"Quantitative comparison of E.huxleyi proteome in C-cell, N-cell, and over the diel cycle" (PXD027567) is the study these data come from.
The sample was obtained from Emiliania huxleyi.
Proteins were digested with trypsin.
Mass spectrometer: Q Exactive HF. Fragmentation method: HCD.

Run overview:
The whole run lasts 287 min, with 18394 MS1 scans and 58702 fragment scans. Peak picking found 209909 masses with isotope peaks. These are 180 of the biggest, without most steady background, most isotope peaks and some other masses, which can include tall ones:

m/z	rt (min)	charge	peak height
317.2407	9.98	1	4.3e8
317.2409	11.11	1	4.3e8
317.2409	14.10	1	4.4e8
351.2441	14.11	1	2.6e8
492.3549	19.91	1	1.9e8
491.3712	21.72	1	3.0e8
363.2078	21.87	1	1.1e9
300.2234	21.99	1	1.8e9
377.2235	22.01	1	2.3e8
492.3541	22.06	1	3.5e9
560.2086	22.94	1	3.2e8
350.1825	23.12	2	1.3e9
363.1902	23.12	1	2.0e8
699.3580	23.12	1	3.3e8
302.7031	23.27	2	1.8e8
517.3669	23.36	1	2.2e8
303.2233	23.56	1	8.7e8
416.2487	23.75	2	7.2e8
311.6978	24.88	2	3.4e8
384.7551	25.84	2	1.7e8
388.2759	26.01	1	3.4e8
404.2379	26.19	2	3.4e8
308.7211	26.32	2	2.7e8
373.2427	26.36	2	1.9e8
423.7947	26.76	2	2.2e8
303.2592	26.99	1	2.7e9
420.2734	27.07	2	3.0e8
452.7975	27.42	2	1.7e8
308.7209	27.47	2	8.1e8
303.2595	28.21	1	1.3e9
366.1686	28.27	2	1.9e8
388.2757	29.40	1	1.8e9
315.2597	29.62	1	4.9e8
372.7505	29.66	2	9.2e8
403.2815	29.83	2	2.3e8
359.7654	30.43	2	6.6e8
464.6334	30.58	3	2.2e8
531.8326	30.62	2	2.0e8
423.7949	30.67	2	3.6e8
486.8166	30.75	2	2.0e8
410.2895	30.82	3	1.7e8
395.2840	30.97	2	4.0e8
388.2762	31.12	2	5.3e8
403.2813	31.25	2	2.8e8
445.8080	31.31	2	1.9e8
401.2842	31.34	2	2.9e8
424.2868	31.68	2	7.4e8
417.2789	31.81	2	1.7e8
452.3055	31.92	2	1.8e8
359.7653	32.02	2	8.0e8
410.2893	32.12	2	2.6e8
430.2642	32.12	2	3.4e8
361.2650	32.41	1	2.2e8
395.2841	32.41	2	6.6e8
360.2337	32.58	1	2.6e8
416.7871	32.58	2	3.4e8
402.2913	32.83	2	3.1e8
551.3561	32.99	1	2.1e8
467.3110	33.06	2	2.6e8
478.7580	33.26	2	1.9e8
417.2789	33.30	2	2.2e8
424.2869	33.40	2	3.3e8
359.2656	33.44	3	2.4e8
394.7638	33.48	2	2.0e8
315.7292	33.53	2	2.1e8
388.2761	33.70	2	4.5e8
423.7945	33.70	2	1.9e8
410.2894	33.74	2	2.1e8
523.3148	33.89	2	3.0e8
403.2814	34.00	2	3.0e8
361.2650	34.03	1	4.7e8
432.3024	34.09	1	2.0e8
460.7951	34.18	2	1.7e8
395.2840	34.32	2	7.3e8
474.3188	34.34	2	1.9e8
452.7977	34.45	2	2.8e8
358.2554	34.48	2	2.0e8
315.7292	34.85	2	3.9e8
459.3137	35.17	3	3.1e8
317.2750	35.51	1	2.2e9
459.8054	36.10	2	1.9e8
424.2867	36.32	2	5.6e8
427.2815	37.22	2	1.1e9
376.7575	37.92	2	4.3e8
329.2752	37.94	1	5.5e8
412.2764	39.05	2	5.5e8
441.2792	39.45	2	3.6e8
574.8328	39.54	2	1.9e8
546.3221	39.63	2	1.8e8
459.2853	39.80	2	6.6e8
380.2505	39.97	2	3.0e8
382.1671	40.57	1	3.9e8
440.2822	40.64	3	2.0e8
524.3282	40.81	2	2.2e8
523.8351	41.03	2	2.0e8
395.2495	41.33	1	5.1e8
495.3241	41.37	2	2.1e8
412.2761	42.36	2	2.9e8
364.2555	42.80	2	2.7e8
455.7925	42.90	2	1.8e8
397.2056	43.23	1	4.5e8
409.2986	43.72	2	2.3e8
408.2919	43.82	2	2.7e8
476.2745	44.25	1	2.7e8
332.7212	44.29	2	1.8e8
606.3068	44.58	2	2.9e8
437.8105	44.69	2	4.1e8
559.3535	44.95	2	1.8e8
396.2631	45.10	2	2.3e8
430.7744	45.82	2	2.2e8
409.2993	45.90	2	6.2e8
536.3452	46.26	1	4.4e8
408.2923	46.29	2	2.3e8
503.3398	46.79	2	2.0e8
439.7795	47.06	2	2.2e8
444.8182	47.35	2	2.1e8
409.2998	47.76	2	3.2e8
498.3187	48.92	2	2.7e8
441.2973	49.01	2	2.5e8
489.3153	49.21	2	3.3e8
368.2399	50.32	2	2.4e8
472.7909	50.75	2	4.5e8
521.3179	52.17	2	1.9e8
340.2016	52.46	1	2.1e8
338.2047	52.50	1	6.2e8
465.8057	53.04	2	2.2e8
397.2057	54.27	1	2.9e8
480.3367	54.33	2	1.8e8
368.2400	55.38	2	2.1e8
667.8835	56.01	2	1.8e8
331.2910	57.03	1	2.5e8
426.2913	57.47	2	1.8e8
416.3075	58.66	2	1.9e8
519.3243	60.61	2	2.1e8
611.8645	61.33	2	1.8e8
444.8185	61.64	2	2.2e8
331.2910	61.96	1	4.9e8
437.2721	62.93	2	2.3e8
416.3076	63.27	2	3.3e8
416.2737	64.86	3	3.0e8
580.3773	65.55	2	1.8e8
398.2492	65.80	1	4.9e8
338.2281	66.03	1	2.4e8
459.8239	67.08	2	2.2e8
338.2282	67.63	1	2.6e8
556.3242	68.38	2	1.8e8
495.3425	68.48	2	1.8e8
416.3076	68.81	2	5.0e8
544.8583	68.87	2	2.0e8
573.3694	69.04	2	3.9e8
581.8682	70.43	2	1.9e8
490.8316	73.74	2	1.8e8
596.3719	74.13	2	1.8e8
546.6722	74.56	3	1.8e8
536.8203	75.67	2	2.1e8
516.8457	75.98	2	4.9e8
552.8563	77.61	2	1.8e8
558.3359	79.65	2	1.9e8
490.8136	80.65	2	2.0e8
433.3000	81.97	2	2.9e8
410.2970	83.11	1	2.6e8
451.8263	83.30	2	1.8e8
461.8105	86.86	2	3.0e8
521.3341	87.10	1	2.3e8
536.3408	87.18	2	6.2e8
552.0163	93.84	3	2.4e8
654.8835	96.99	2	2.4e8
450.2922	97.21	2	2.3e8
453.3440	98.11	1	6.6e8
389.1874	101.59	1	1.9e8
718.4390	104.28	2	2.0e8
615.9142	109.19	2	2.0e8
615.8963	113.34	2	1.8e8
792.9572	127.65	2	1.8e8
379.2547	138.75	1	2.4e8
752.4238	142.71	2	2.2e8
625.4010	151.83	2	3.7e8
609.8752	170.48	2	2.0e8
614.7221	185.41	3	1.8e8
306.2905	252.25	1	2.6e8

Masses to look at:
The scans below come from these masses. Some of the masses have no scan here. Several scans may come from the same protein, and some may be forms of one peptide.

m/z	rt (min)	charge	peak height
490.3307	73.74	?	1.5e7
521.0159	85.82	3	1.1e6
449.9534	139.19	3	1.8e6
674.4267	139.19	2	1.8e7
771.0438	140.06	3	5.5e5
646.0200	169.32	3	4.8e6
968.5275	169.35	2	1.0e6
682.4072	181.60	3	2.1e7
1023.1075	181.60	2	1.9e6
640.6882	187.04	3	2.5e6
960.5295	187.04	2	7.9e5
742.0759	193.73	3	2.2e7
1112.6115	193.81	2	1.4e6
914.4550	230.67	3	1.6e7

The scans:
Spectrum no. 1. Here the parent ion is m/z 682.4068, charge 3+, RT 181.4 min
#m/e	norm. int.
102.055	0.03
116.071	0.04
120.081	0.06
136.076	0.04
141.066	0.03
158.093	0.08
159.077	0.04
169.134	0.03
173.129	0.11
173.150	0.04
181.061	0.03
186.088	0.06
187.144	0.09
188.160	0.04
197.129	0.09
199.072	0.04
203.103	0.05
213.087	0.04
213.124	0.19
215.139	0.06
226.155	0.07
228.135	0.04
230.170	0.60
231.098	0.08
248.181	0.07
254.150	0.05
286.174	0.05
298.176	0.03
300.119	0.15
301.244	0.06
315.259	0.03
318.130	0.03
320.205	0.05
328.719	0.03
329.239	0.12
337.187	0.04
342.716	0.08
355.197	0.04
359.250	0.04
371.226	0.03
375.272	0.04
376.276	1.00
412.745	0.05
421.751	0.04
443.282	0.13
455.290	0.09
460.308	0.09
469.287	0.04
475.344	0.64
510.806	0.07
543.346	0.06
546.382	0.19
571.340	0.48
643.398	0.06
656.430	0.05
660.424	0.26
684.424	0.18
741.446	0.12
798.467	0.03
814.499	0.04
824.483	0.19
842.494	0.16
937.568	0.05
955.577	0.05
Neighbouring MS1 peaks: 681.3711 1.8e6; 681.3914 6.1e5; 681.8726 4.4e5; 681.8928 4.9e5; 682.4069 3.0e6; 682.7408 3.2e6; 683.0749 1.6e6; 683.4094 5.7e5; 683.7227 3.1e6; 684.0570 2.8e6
Peak identities: immonium E at 102.055 | internal GT-H2O at 141.066 | internal NA-CO at 158.093 | internal GT at 159.077 | internal NA at 186.088 | internal TI-CO at 187.144 | internal TI-H2O at 197.129 | internal TE-CO at 203.103 | internal TE-H2O at 213.087 | internal TI at 215.139 | internal IN at 228.135 | whole tag at 230.170 | internal TE at 231.098 | internal TES-H2O at 300.119 | a1 at 301.244 | internal TES at 318.130 | b1 at 329.239 | y1-NH3 at 359.250 | y1 at 376.276 | b2 at 443.282 | y2 at 475.344 | a3 at 543.346 | y3 at 546.382 | b3 at 571.340 | y4-NH3 at 643.398 | a4 at 656.430 | y4 at 660.424 | b4 at 684.424 | b5 at 741.446 | a6 at 814.499 | b6-H2O at 824.483 | b6 at 842.494 | b7-H2O at 937.568 | b7 at 955.577
Candidate: [+229.1629]-VNQIGTITESINAVK[+229.1629]
Reliability: high
Alternatives: none
From: phosphopyruvate hydratase (ENO1, R1ELY8)

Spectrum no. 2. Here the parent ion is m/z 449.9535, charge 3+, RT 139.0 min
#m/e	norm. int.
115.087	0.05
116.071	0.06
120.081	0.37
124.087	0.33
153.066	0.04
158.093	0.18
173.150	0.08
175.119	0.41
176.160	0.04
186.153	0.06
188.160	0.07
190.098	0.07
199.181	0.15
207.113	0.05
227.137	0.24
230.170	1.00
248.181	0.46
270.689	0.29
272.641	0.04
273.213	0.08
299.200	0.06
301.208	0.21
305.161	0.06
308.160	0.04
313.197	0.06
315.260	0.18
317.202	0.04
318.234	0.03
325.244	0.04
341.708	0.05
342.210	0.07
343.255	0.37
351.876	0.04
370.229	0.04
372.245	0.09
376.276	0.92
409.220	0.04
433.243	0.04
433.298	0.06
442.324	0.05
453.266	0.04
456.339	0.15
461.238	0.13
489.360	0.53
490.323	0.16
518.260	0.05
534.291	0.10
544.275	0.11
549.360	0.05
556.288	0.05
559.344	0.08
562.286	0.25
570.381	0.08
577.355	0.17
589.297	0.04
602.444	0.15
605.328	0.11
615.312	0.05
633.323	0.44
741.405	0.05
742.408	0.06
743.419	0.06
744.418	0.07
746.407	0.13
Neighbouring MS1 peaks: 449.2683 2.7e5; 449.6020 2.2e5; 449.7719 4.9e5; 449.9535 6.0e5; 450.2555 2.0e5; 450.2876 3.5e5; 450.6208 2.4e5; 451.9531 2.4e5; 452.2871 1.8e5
Peak identities: whole tag at 230.170 | a1 at 273.213 | b1 at 301.208 | y1 at 376.276 | a2 at 433.243 | b2 at 461.238 | y2 at 489.360 | a3 at 534.291 | b3-H2O at 544.275 | b3 at 562.286 | y3 at 602.444 | a4 at 605.328 | b4-H2O at 615.312 | b4 at 633.323 | b5 at 746.407
Candidate: [+229.1629]-AC[+57.0215]TALLLK[+229.1629]
Reliability: high
Alternatives: none
From: phosphopyruvate hydratase (ENO1, R1ELY8)

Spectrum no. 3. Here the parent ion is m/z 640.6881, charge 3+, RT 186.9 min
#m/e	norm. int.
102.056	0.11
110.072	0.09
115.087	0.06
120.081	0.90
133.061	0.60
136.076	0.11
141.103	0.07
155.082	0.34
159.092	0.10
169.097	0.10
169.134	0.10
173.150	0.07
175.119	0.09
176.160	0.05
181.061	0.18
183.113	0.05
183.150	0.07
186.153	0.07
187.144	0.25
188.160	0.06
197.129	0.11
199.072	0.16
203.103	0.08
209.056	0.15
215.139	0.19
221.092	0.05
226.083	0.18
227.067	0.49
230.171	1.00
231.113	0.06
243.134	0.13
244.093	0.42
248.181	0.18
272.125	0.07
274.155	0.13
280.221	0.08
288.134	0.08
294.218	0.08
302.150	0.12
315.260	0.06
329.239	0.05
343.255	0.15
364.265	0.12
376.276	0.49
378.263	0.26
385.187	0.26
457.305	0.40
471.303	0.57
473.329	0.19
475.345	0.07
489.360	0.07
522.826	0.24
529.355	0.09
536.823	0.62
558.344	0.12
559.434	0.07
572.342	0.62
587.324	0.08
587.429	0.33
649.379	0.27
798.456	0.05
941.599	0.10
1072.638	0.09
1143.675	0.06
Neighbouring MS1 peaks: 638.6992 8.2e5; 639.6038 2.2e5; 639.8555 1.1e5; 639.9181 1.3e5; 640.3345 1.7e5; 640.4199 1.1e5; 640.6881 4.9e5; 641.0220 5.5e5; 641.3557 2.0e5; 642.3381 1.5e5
Peak identities: immonium E at 102.056 | immonium F at 120.081 | y1 at 133.061 | internal PA-CO at 141.103 | internal PG at 155.082 | immonium W at 159.092 | internal PA at 169.097 | internal TL-CO at 187.144 | internal TL-H2O at 197.129 | internal TL at 215.139 | whole tag at 230.171 | internal LE at 243.134 | y2-H2O at 244.093 | b1^2 at 294.218 | internal PGF at 302.150 | b3^2 at 378.263 | b4^2 at 471.303 | b5^2 at 536.823 | a1 at 559.434 | b6^2 at 572.342 | b1 at 587.429 | b8^2 at 649.379 | b4 at 941.599 | b5 at 1072.638 | b6 at 1143.675
Candidate: [+229.1629]-K[+229.1629]PAWMAPGFTLEN
Reliability: high
Alternatives: none
From: phosphopyruvate hydratase (ENO1, R1ELY8)

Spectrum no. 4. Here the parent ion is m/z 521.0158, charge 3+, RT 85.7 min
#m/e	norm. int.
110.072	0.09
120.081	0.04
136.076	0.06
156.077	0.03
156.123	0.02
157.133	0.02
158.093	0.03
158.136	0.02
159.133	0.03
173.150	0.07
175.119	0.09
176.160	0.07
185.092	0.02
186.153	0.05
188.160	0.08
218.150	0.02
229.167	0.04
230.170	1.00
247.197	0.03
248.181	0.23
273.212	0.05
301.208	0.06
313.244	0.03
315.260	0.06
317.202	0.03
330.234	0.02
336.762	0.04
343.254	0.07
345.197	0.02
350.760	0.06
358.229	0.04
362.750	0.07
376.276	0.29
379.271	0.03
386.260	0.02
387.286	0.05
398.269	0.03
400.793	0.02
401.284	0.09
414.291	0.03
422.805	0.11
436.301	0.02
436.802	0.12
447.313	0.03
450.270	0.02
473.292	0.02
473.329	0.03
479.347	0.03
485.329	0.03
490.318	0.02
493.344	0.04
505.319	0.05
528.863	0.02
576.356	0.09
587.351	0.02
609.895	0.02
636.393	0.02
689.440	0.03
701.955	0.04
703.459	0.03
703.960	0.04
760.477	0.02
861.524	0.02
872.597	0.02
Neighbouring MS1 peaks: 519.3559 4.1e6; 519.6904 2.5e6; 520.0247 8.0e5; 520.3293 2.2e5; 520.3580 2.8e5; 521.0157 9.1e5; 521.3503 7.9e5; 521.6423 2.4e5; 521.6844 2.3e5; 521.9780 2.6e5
Peak identities: whole tag at 230.170 | a1 at 315.260 | b1 at 343.254 | b2^2 at 350.760 | y1 at 376.276 | b3^2 at 401.284 | b4^2 at 436.802 | b5^2 at 493.344 | y2 at 505.319 | b6^2 at 528.863 | y3 at 576.356 | y7^2 at 609.895 | y4 at 689.440 | y5 at 760.477 | y6 at 861.524 | b4 at 872.597
Candidate: [+229.1629]-IK[+229.1629]TAIAEK[+229.1629]
Reliability: high
Alternatives: none
From: phosphopyruvate hydratase (ENO1, R1ELY8)

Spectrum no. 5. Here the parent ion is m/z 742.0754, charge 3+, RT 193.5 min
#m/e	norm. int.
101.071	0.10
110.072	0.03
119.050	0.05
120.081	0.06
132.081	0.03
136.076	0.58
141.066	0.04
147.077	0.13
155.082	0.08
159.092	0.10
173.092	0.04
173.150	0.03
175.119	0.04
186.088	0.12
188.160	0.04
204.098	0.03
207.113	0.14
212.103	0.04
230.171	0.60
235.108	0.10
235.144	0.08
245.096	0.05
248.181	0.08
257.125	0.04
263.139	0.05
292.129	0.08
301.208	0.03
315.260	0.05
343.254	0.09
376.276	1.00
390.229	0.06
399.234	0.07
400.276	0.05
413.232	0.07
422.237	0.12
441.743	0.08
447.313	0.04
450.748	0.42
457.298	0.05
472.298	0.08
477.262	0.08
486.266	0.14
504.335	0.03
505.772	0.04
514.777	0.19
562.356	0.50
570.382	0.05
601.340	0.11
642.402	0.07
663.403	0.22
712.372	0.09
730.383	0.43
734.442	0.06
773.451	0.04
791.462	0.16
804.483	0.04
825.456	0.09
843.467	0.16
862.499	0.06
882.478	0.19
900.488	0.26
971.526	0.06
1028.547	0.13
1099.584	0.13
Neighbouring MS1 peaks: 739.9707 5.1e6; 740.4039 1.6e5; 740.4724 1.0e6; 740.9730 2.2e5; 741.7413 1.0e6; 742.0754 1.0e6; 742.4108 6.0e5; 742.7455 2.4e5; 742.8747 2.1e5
Peak identities: immonium Y at 136.076 | internal AT-H2O at 155.082 | immonium W at 159.092 | internal AT at 173.092 | internal GAG at 186.088 | internal YA-CO at 207.113 | whole tag at 230.171 | internal YA at 235.108 | internal VY-CO at 235.144 | internal GAGA at 257.125 | internal VY at 263.139 | internal YAG at 292.129 | a1 at 315.260 | b1 at 343.254 | y1 at 376.276 | b2 at 472.298 | y2 at 562.356 | b3 at 601.340 | y3 at 663.403 | b4-H2O at 712.372 | b4 at 730.383 | y4 at 734.442 | y5-H2O at 773.451 | y5 at 791.462 | b5-H2O at 825.456 | b5 at 843.467 | y6 at 862.499 | b6-H2O at 882.478 | b6 at 900.488 | b7 at 971.526 | b8 at 1028.547 | b9 at 1099.584
Candidate: [+229.1629]-IEEEIGAGAVYAGATWK[+229.1629] isolated at M+1
Reliability: high
Alternatives: none
From: phosphopyruvate hydratase (ENO1, R1ELY8)

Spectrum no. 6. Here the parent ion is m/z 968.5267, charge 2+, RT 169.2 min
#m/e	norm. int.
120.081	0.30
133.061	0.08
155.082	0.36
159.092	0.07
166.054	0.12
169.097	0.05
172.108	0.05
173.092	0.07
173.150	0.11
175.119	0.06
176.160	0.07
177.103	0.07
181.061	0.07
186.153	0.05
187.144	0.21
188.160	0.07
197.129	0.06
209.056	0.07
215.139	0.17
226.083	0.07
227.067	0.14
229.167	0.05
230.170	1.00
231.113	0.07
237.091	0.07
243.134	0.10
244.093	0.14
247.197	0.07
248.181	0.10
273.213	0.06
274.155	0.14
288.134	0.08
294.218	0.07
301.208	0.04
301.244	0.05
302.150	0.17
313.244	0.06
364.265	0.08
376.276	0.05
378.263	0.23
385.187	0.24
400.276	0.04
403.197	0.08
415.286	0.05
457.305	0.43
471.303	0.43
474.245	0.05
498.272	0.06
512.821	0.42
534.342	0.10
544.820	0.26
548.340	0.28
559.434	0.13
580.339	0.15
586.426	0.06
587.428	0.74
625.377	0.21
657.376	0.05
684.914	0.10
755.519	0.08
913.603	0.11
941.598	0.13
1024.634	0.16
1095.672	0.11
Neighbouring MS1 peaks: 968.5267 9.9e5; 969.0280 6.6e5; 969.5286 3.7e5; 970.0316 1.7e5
Compared with scan 3, the neutral mass is about 16.00 Da heavier. Shared peaks include that scan's b1, b4 and y1. Shifted by that mass, divided by the ion's charge: scan 3's b6^2 to 580.339, b8^2 to 657.376.
Peak identities: immonium F at 120.081 | y1 at 133.061 | immonium W at 159.092 | whole tag at 230.170 | y2-H2O at 244.093 | a1 at 559.434 | b6^2 at 580.339 | b1 at 587.428 | b8^2 at 657.376 | b3 at 755.519 | a4 at 913.603 | b4 at 941.598 | b5-CH4SO at 1024.634 | b6-CH4SO at 1095.672
Candidate: [+229.1629]-K[+229.1629]PAWM[+15.9949]APGFTLEN
Reliability: high
Alternatives: none
From: phosphopyruvate hydratase (ENO1, R1ELY8)

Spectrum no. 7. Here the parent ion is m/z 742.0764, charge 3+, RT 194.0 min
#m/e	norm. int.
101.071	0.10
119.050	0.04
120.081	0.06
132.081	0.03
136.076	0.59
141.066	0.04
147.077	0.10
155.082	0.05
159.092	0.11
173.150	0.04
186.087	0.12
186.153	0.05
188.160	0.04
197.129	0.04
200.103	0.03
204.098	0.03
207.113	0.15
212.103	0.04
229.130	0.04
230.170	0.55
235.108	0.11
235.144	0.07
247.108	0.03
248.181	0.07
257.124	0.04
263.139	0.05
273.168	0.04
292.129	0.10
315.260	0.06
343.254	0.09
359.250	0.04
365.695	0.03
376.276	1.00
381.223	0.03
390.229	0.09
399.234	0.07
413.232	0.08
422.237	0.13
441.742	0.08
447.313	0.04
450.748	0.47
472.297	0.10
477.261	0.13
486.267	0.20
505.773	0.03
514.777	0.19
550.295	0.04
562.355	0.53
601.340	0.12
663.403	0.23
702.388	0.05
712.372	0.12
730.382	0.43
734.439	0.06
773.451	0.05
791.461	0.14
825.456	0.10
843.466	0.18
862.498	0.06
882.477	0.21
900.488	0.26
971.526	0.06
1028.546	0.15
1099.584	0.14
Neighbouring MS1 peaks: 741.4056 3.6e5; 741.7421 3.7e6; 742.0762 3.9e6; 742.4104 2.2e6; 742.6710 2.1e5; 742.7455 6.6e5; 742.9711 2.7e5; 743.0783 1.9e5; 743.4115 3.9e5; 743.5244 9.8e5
Peak identities: immonium Y at 136.076 | immonium W at 159.092 | internal GAG at 186.087 | internal AGA at 200.103 | internal YA-CO at 207.113 | whole tag at 230.170 | internal YA at 235.108 | internal VY-CO at 235.144 | internal GAGA at 257.124 | internal VY at 263.139 | y2-NH3^2 at 273.168 | internal YAG at 292.129 | a1 at 315.260 | b1 at 343.254 | y1-NH3 at 359.250 | y1 at 376.276 | b2 at 472.297 | y2 at 562.355 | b3 at 601.340 | y3 at 663.403 | a4 at 702.388 | b4-H2O at 712.372 | b4 at 730.382 | y4 at 734.439 | y5-H2O at 773.451 | y5 at 791.461 | b5-H2O at 825.456 | b5 at 843.466 | y6 at 862.498 | b6-H2O at 882.477 | b6 at 900.488 | b7 at 971.526 | b8 at 1028.546 | b9 at 1099.584
Candidate: [+229.1629]-IEEEIGAGAVYAGATWK[+229.1629] isolated at M+1
Reliability: high
Alternatives: none
From: phosphopyruvate hydratase (ENO1, R1ELY8)

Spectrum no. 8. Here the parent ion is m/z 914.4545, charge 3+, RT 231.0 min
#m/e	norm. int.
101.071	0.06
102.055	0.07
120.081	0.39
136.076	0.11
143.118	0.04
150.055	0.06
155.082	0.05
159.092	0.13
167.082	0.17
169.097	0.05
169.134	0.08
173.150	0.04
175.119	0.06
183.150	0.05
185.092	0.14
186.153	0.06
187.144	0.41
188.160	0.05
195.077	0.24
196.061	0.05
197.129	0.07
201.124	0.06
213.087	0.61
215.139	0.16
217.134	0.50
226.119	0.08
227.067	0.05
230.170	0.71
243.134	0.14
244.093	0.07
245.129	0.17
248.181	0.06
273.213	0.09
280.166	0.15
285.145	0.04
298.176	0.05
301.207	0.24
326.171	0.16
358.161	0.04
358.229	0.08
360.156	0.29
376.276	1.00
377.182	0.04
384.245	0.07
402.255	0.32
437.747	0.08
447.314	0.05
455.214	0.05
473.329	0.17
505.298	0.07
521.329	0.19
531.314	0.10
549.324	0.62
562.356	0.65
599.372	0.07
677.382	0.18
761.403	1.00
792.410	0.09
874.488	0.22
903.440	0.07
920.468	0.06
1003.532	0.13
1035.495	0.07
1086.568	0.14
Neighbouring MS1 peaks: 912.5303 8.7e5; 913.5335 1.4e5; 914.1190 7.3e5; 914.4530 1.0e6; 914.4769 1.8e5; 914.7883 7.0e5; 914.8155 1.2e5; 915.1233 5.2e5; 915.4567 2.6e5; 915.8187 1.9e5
Peak identities: immonium Q at 101.071 | immonium E at 102.055 | immonium F at 120.081 | immonium W at 159.092 | internal PD-CO at 185.092 | internal TI-CO at 187.144 | internal TI-H2O at 197.129 | internal PD at 213.087 | internal TI at 215.139 | internal FP-CO at 217.134 | whole tag at 230.170 | internal IE at 243.134 | internal DQ at 244.093 | internal FP at 245.129 | a1 at 273.213 | b1 at 301.207 | internal PDI at 326.171 | internal DIE at 358.161 | internal FPD at 360.156 | y1 at 376.276 | b2-H2O at 384.245 | b2 at 402.255 | internal PDIE at 455.214 | a3 at 521.329 | b3-H2O at 531.314 | b3 at 549.324 | y2 at 562.356 | y3 at 677.382 | b5 at 761.403 | y4 at 792.410 | b6 at 874.488 | y5-NH3 at 903.440 | y5 at 920.468 | b7 at 1003.532 | y6 at 1035.495 | b8-H2O at 1086.568
Candidate: [+229.1629]-ATFPDIETIEDPFDQDDWK[+229.1629] isolated at M+1
Reliability: high
Alternatives: none
From: phosphopyruvate hydratase (ENO1, R1ELY8)

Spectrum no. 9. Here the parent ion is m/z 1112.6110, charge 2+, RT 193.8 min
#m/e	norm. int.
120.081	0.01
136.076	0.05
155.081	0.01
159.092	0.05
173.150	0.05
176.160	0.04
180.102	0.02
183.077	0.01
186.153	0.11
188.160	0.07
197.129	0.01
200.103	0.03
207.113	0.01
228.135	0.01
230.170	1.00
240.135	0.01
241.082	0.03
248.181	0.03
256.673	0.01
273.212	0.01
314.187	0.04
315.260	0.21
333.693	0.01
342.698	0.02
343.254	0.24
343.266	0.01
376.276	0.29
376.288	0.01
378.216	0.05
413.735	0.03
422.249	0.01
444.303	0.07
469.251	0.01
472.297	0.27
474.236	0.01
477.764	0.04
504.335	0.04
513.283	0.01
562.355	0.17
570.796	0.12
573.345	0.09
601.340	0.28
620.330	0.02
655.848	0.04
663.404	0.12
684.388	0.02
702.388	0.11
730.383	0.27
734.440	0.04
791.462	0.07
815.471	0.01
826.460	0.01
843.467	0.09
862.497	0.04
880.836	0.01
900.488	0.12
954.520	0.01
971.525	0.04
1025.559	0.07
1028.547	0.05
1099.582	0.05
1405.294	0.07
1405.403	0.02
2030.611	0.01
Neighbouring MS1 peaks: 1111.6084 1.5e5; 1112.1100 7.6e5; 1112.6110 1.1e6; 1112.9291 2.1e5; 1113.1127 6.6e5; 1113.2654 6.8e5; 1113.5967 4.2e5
Peak identities: immonium Y at 136.076 | immonium W at 159.092 | internal AGA at 200.103 | internal GAV at 228.135 | whole tag at 230.170 | a1 at 315.260 | b1 at 343.254 | y1 at 376.276 | a2 at 444.303 | b2 at 472.297 | y2 at 562.355 | a3 at 573.345 | b3 at 601.340 | y3 at 663.404 | a4 at 702.388 | b4 at 730.383 | y4 at 734.440 | y5 at 791.462 | a5 at 815.471 | b5 at 843.467 | y6 at 862.497 | b6 at 900.488 | b7 at 971.525 | y7 at 1025.559 | b8 at 1028.547 | b9 at 1099.582
Candidate: [+229.1629]-IEEEIGAGAVYAGATWK[+229.1629] isolated at M+1
Reliability: high
Alternatives: none
From: phosphopyruvate hydratase (ENO1, R1ELY8)

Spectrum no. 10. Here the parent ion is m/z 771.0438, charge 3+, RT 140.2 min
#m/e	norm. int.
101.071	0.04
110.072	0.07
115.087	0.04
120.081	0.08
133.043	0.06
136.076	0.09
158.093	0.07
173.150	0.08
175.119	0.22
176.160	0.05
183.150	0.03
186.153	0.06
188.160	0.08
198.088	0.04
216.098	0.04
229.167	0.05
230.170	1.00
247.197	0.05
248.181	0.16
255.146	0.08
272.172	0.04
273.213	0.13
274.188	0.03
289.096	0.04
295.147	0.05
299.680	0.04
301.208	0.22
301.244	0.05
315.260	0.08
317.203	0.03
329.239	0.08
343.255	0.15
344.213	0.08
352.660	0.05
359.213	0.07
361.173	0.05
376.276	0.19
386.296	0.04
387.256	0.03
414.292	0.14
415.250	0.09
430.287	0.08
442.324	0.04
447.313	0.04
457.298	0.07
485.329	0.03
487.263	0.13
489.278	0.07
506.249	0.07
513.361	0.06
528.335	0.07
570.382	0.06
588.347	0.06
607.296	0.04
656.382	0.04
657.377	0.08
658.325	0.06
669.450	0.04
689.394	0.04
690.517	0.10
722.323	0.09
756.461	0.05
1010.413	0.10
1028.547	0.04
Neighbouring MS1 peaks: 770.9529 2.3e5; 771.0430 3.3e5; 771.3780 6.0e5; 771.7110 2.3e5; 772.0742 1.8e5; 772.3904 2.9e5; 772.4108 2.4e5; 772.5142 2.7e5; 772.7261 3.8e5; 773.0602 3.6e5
Peak identities: immonium Q at 101.071 | immonium C(cam) at 133.043 | y1-NH3 at 158.093 | y1 at 175.119 | whole tag at 230.170 | y2 at 274.188 | b1 at 359.213 | y4 at 489.278 | b2 at 506.249 | y5 at 588.347 | b3 at 607.296 | b4-CH4SO at 658.325 | y6 at 689.394 | b4 at 722.323 | b6 at 1010.413
Candidate: [+229.1629]-EM[+15.9949]TDC[+57.0215]QIVGDDLTVTNVR
Reliability: high
Alternatives: none
From: phosphopyruvate hydratase (ENO1, R1ELY8)

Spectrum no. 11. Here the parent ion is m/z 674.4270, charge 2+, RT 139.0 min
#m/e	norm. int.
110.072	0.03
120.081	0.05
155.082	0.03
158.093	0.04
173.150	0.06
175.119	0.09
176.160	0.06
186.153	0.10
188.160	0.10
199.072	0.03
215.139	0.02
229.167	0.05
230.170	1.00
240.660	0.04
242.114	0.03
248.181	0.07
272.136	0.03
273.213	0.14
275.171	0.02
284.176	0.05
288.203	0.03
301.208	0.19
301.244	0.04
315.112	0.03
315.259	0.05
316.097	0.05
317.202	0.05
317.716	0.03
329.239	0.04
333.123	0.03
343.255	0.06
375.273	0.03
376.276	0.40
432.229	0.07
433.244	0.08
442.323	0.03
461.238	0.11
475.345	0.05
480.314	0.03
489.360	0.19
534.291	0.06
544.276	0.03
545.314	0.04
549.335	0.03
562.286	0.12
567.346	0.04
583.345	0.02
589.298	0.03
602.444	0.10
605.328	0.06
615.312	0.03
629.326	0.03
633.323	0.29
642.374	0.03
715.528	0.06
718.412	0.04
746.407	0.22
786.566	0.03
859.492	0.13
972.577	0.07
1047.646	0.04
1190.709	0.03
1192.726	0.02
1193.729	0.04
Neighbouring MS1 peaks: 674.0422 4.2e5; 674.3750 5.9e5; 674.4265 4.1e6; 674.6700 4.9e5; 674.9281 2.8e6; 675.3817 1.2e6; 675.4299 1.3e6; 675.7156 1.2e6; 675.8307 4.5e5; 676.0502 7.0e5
The same neutral mass as scan 2, at another charge and at about the same time. Shared peaks include scan 2's b1, b2, b3, b4, b5, y1, y2 and y3.
Peak identities: whole tag at 230.170 | a1 at 273.213 | b1 at 301.208 | internal C[+57.0215]TA-H2O at 315.112 | internal C[+57.0215]TA at 333.123 | y1 at 376.276 | a2 at 433.244 | b2 at 461.238 | y2 at 489.360 | a3 at 534.291 | b3-H2O at 544.276 | b3 at 562.286 | y3 at 602.444 | a4 at 605.328 | b4-H2O at 615.312 | b4 at 633.323 | y4 at 715.528 | a5 at 718.412 | b5 at 746.407 | y5 at 786.566 | b6 at 859.492 | b7 at 972.577 | y7 at 1047.646
Candidate: [+229.1629]-AC[+57.0215]TALLLK[+229.1629]
Reliability: high
Alternatives: none
From: phosphopyruvate hydratase (ENO1, R1ELY8)

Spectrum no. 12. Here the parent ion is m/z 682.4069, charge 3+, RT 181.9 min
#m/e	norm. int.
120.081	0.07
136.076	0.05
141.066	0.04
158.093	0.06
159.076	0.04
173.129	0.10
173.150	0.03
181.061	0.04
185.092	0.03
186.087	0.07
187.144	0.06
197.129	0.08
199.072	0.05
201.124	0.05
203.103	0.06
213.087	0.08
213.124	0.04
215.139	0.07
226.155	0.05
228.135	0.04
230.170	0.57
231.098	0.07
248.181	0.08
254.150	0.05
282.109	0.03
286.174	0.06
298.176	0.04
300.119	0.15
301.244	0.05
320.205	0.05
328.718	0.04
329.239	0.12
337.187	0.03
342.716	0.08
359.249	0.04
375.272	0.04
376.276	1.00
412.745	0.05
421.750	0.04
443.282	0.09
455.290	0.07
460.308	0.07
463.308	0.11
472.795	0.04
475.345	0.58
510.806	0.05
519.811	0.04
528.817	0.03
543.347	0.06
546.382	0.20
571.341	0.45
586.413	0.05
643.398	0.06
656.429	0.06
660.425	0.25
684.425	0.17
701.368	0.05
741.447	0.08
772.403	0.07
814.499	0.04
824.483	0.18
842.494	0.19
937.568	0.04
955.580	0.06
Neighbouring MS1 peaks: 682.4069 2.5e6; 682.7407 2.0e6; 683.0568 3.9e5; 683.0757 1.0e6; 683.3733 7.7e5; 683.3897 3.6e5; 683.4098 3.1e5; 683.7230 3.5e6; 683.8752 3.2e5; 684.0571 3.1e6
The same precursor as scan 1. Shared peaks include that scan's b4, b5, b6, b7, y1, y2, y3 and y4.
Peak identities: internal GT-H2O at 141.066 | internal NA-CO at 158.093 | internal GT at 159.076 | internal SI-CO at 173.129 | internal NA at 186.087 | internal TI-CO at 187.144 | internal TI-H2O at 197.129 | internal SI at 201.124 | internal TE-CO at 203.103 | internal TE-H2O at 213.087 | internal TI at 215.139 | internal IN at 228.135 | whole tag at 230.170 | internal TE at 231.098 | a1 at 301.244 | b1 at 329.239 | y1-NH3 at 359.249 | y1 at 376.276 | b2 at 443.282 | y2 at 475.345 | a3 at 543.347 | y3 at 546.382 | b3 at 571.341 | y4-NH3 at 643.398 | a4 at 656.429 | y4 at 660.425 | b4 at 684.425 | b5 at 741.447 | a6 at 814.499 | b6-H2O at 824.483 | b6 at 842.494 | b7-H2O at 937.568 | b7 at 955.580
Candidate: [+229.1629]-VNQIGTITESINAVK[+229.1629]
Reliability: high
Alternatives: none
From: phosphopyruvate hydratase (ENO1, R1ELY8)

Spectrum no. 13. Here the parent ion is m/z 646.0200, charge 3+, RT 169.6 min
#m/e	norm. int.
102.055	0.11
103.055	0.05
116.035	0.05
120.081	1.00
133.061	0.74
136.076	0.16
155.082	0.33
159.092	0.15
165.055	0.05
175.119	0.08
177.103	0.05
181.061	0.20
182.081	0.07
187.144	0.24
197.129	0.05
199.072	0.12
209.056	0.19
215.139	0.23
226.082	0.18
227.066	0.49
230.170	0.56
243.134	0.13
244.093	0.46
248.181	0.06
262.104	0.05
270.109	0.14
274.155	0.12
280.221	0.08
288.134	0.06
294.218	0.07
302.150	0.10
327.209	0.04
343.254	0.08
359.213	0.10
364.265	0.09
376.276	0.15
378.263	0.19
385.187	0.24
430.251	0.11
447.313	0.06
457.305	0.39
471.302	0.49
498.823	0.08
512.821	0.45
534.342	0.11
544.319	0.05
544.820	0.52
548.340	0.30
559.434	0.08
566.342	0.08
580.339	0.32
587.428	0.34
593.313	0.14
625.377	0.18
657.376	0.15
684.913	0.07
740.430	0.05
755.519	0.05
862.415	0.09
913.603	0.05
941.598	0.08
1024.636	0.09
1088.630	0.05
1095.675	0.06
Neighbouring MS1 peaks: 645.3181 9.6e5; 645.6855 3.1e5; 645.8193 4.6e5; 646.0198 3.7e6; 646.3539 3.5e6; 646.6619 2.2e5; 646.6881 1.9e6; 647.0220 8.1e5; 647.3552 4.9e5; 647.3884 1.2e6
Same neutral mass as scan 6, at another charge and at about the same time. Recurring here: scan 6's b1, b3, b4, b6^2, b8^2 and y1.
Peak identities: immonium E at 102.055 | y1-NH3 at 116.035 | immonium F at 120.081 | y1 at 133.061 | internal PG at 155.082 | immonium W at 159.092 | internal TL-CO at 187.144 | internal TL-H2O at 197.129 | internal TL at 215.139 | whole tag at 230.170 | internal LE at 243.134 | y2-H2O at 244.093 | y2 at 262.104 | b1^2 at 294.218 | internal PGF at 302.150 | b3^2 at 378.263 | b4^2 at 471.302 | b5^2 at 544.820 | a1 at 559.434 | b6^2 at 580.339 | b1 at 587.428 | b8^2 at 657.376 | b3 at 755.519 | a4 at 913.603 | b4 at 941.598 | b5-CH4SO at 1024.636 | b5 at 1088.630 | b6-CH4SO at 1095.675
Candidate: [+229.1629]-K[+229.1629]PAWM[+15.9949]APGFTLEN
Reliability: high
Alternatives: none
From: phosphopyruvate hydratase (ENO1, R1ELY8)

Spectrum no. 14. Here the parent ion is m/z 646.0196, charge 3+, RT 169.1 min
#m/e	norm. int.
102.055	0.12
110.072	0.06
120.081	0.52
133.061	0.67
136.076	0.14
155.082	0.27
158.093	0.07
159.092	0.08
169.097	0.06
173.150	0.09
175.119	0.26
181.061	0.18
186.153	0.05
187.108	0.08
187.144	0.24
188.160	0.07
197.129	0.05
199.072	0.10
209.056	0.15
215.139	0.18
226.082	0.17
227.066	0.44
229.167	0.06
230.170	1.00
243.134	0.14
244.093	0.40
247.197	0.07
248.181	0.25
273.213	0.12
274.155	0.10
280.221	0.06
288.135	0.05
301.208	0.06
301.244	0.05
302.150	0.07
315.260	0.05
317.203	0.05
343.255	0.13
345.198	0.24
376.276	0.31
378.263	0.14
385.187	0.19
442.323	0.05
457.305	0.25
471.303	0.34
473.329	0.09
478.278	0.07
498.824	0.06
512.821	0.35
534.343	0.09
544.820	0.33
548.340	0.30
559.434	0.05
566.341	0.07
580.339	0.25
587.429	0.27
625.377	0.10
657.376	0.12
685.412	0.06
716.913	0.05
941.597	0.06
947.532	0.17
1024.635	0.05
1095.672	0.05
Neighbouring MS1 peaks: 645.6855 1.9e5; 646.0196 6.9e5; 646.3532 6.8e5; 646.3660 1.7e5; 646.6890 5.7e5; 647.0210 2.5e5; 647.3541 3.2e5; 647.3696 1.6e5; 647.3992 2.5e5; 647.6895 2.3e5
The same precursor as scan 13. Shared peaks include scan 13's b1, b3^2, b4, b4^2, b5^2, b6^2, b8^2 and y1.
Peak identities: immonium E at 102.055 | immonium F at 120.081 | y1 at 133.061 | immonium W at 159.092 | whole tag at 230.170 | y2-H2O at 244.093 | internal PGF at 302.150 | b3^2 at 378.263 | b4^2 at 471.303 | b5^2 at 544.820 | a1 at 559.434 | b6^2 at 580.339 | b1 at 587.429 | b8^2 at 657.376 | b4 at 941.597 | b5-CH4SO at 1024.635 | b6-CH4SO at 1095.672
Candidate: [+229.1629]-K[+229.1629]PAWM[+15.9949]APGFTLEN
Reliability: high
Alternatives: none
From: phosphopyruvate hydratase (ENO1, R1ELY8)

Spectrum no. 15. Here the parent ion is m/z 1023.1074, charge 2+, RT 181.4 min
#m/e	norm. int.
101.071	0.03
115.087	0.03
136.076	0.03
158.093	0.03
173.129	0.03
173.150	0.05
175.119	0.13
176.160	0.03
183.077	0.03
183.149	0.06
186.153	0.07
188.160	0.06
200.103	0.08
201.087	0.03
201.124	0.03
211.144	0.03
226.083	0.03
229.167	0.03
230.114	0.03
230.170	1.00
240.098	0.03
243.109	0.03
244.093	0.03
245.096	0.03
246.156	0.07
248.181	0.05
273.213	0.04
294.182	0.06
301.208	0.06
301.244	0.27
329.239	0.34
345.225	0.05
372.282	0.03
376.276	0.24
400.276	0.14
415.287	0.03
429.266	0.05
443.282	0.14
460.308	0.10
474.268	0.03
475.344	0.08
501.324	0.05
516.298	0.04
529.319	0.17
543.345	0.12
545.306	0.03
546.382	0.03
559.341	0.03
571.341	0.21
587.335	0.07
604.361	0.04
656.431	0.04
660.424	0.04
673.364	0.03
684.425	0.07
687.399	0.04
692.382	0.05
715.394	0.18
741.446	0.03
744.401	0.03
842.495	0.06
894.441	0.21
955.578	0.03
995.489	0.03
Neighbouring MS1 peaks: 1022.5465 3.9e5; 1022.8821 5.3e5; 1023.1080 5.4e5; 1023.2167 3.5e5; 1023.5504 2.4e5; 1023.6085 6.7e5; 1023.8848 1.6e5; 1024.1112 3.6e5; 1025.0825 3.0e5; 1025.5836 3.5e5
The same neutral mass as scan 12, in a different charge state and at about the same time. Recurring here: that scan's b4, b5, b6, b7, y1, y2, y3 and y4.
Peak identities: immonium Q at 101.071 | whole tag at 230.170 | a1 at 301.244 | b1 at 329.239 | y1 at 376.276 | a2 at 415.287 | b2 at 443.282 | y2 at 475.344 | a3 at 543.345 | y3 at 546.382 | b3 at 571.341 | a4 at 656.431 | y4 at 660.424 | b4 at 684.425 | b5 at 741.446 | b6 at 842.495 | b7 at 955.578
Candidate: [+229.1629]-VNQIGTITESINAVK[+229.1629]
Reliability: high
Alternatives: none
From: phosphopyruvate hydratase (ENO1, R1ELY8)

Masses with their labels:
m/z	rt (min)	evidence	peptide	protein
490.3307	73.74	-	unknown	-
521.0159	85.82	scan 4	[+229.1629]-IK[+229.1629]TAIAEK[+229.1629]	ENO1
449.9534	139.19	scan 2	[+229.1629]-AC[+57.0215]TALLLK[+229.1629]	ENO1
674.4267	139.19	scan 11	[+229.1629]-AC[+57.0215]TALLLK[+229.1629]	ENO1
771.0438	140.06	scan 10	[+229.1629]-EM[+15.9949]TDC[+57.0215]QIVGDDLTVTNVR	ENO1
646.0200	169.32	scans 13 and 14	[+229.1629]-K[+229.1629]PAWM[+15.9949]APGFTLEN	ENO1
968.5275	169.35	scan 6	[+229.1629]-K[+229.1629]PAWM[+15.9949]APGFTLEN	ENO1
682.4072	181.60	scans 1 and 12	[+229.1629]-VNQIGTITESINAVK[+229.1629]	ENO1
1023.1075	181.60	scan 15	[+229.1629]-VNQIGTITESINAVK[+229.1629]	ENO1
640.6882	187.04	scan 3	[+229.1629]-K[+229.1629]PAWMAPGFTLEN	ENO1
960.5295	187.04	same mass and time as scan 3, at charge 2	[+229.1629]-K[+229.1629]PAWMAPGFTLEN	ENO1
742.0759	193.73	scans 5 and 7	[+229.1629]-IEEEIGAGAVYAGATWK[+229.1629] isolated at M+1	ENO1
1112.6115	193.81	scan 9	[+229.1629]-IEEEIGAGAVYAGATWK[+229.1629] isolated at M+1	ENO1
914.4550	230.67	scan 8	[+229.1629]-ATFPDIETIEDPFDQDDWK[+229.1629] isolated at M+1	ENO1

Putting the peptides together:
- Scans 1, 2, 3, 4, 5, 6, 7, 8, 9, 10, 11, 12, 13, 14 and 15: 7 peptides of phosphopyruvate hydratase (ENO1, R1ELY8). These scans cover residues 319-337, 345-362, 364-394 and 449-478 of its 478 residues.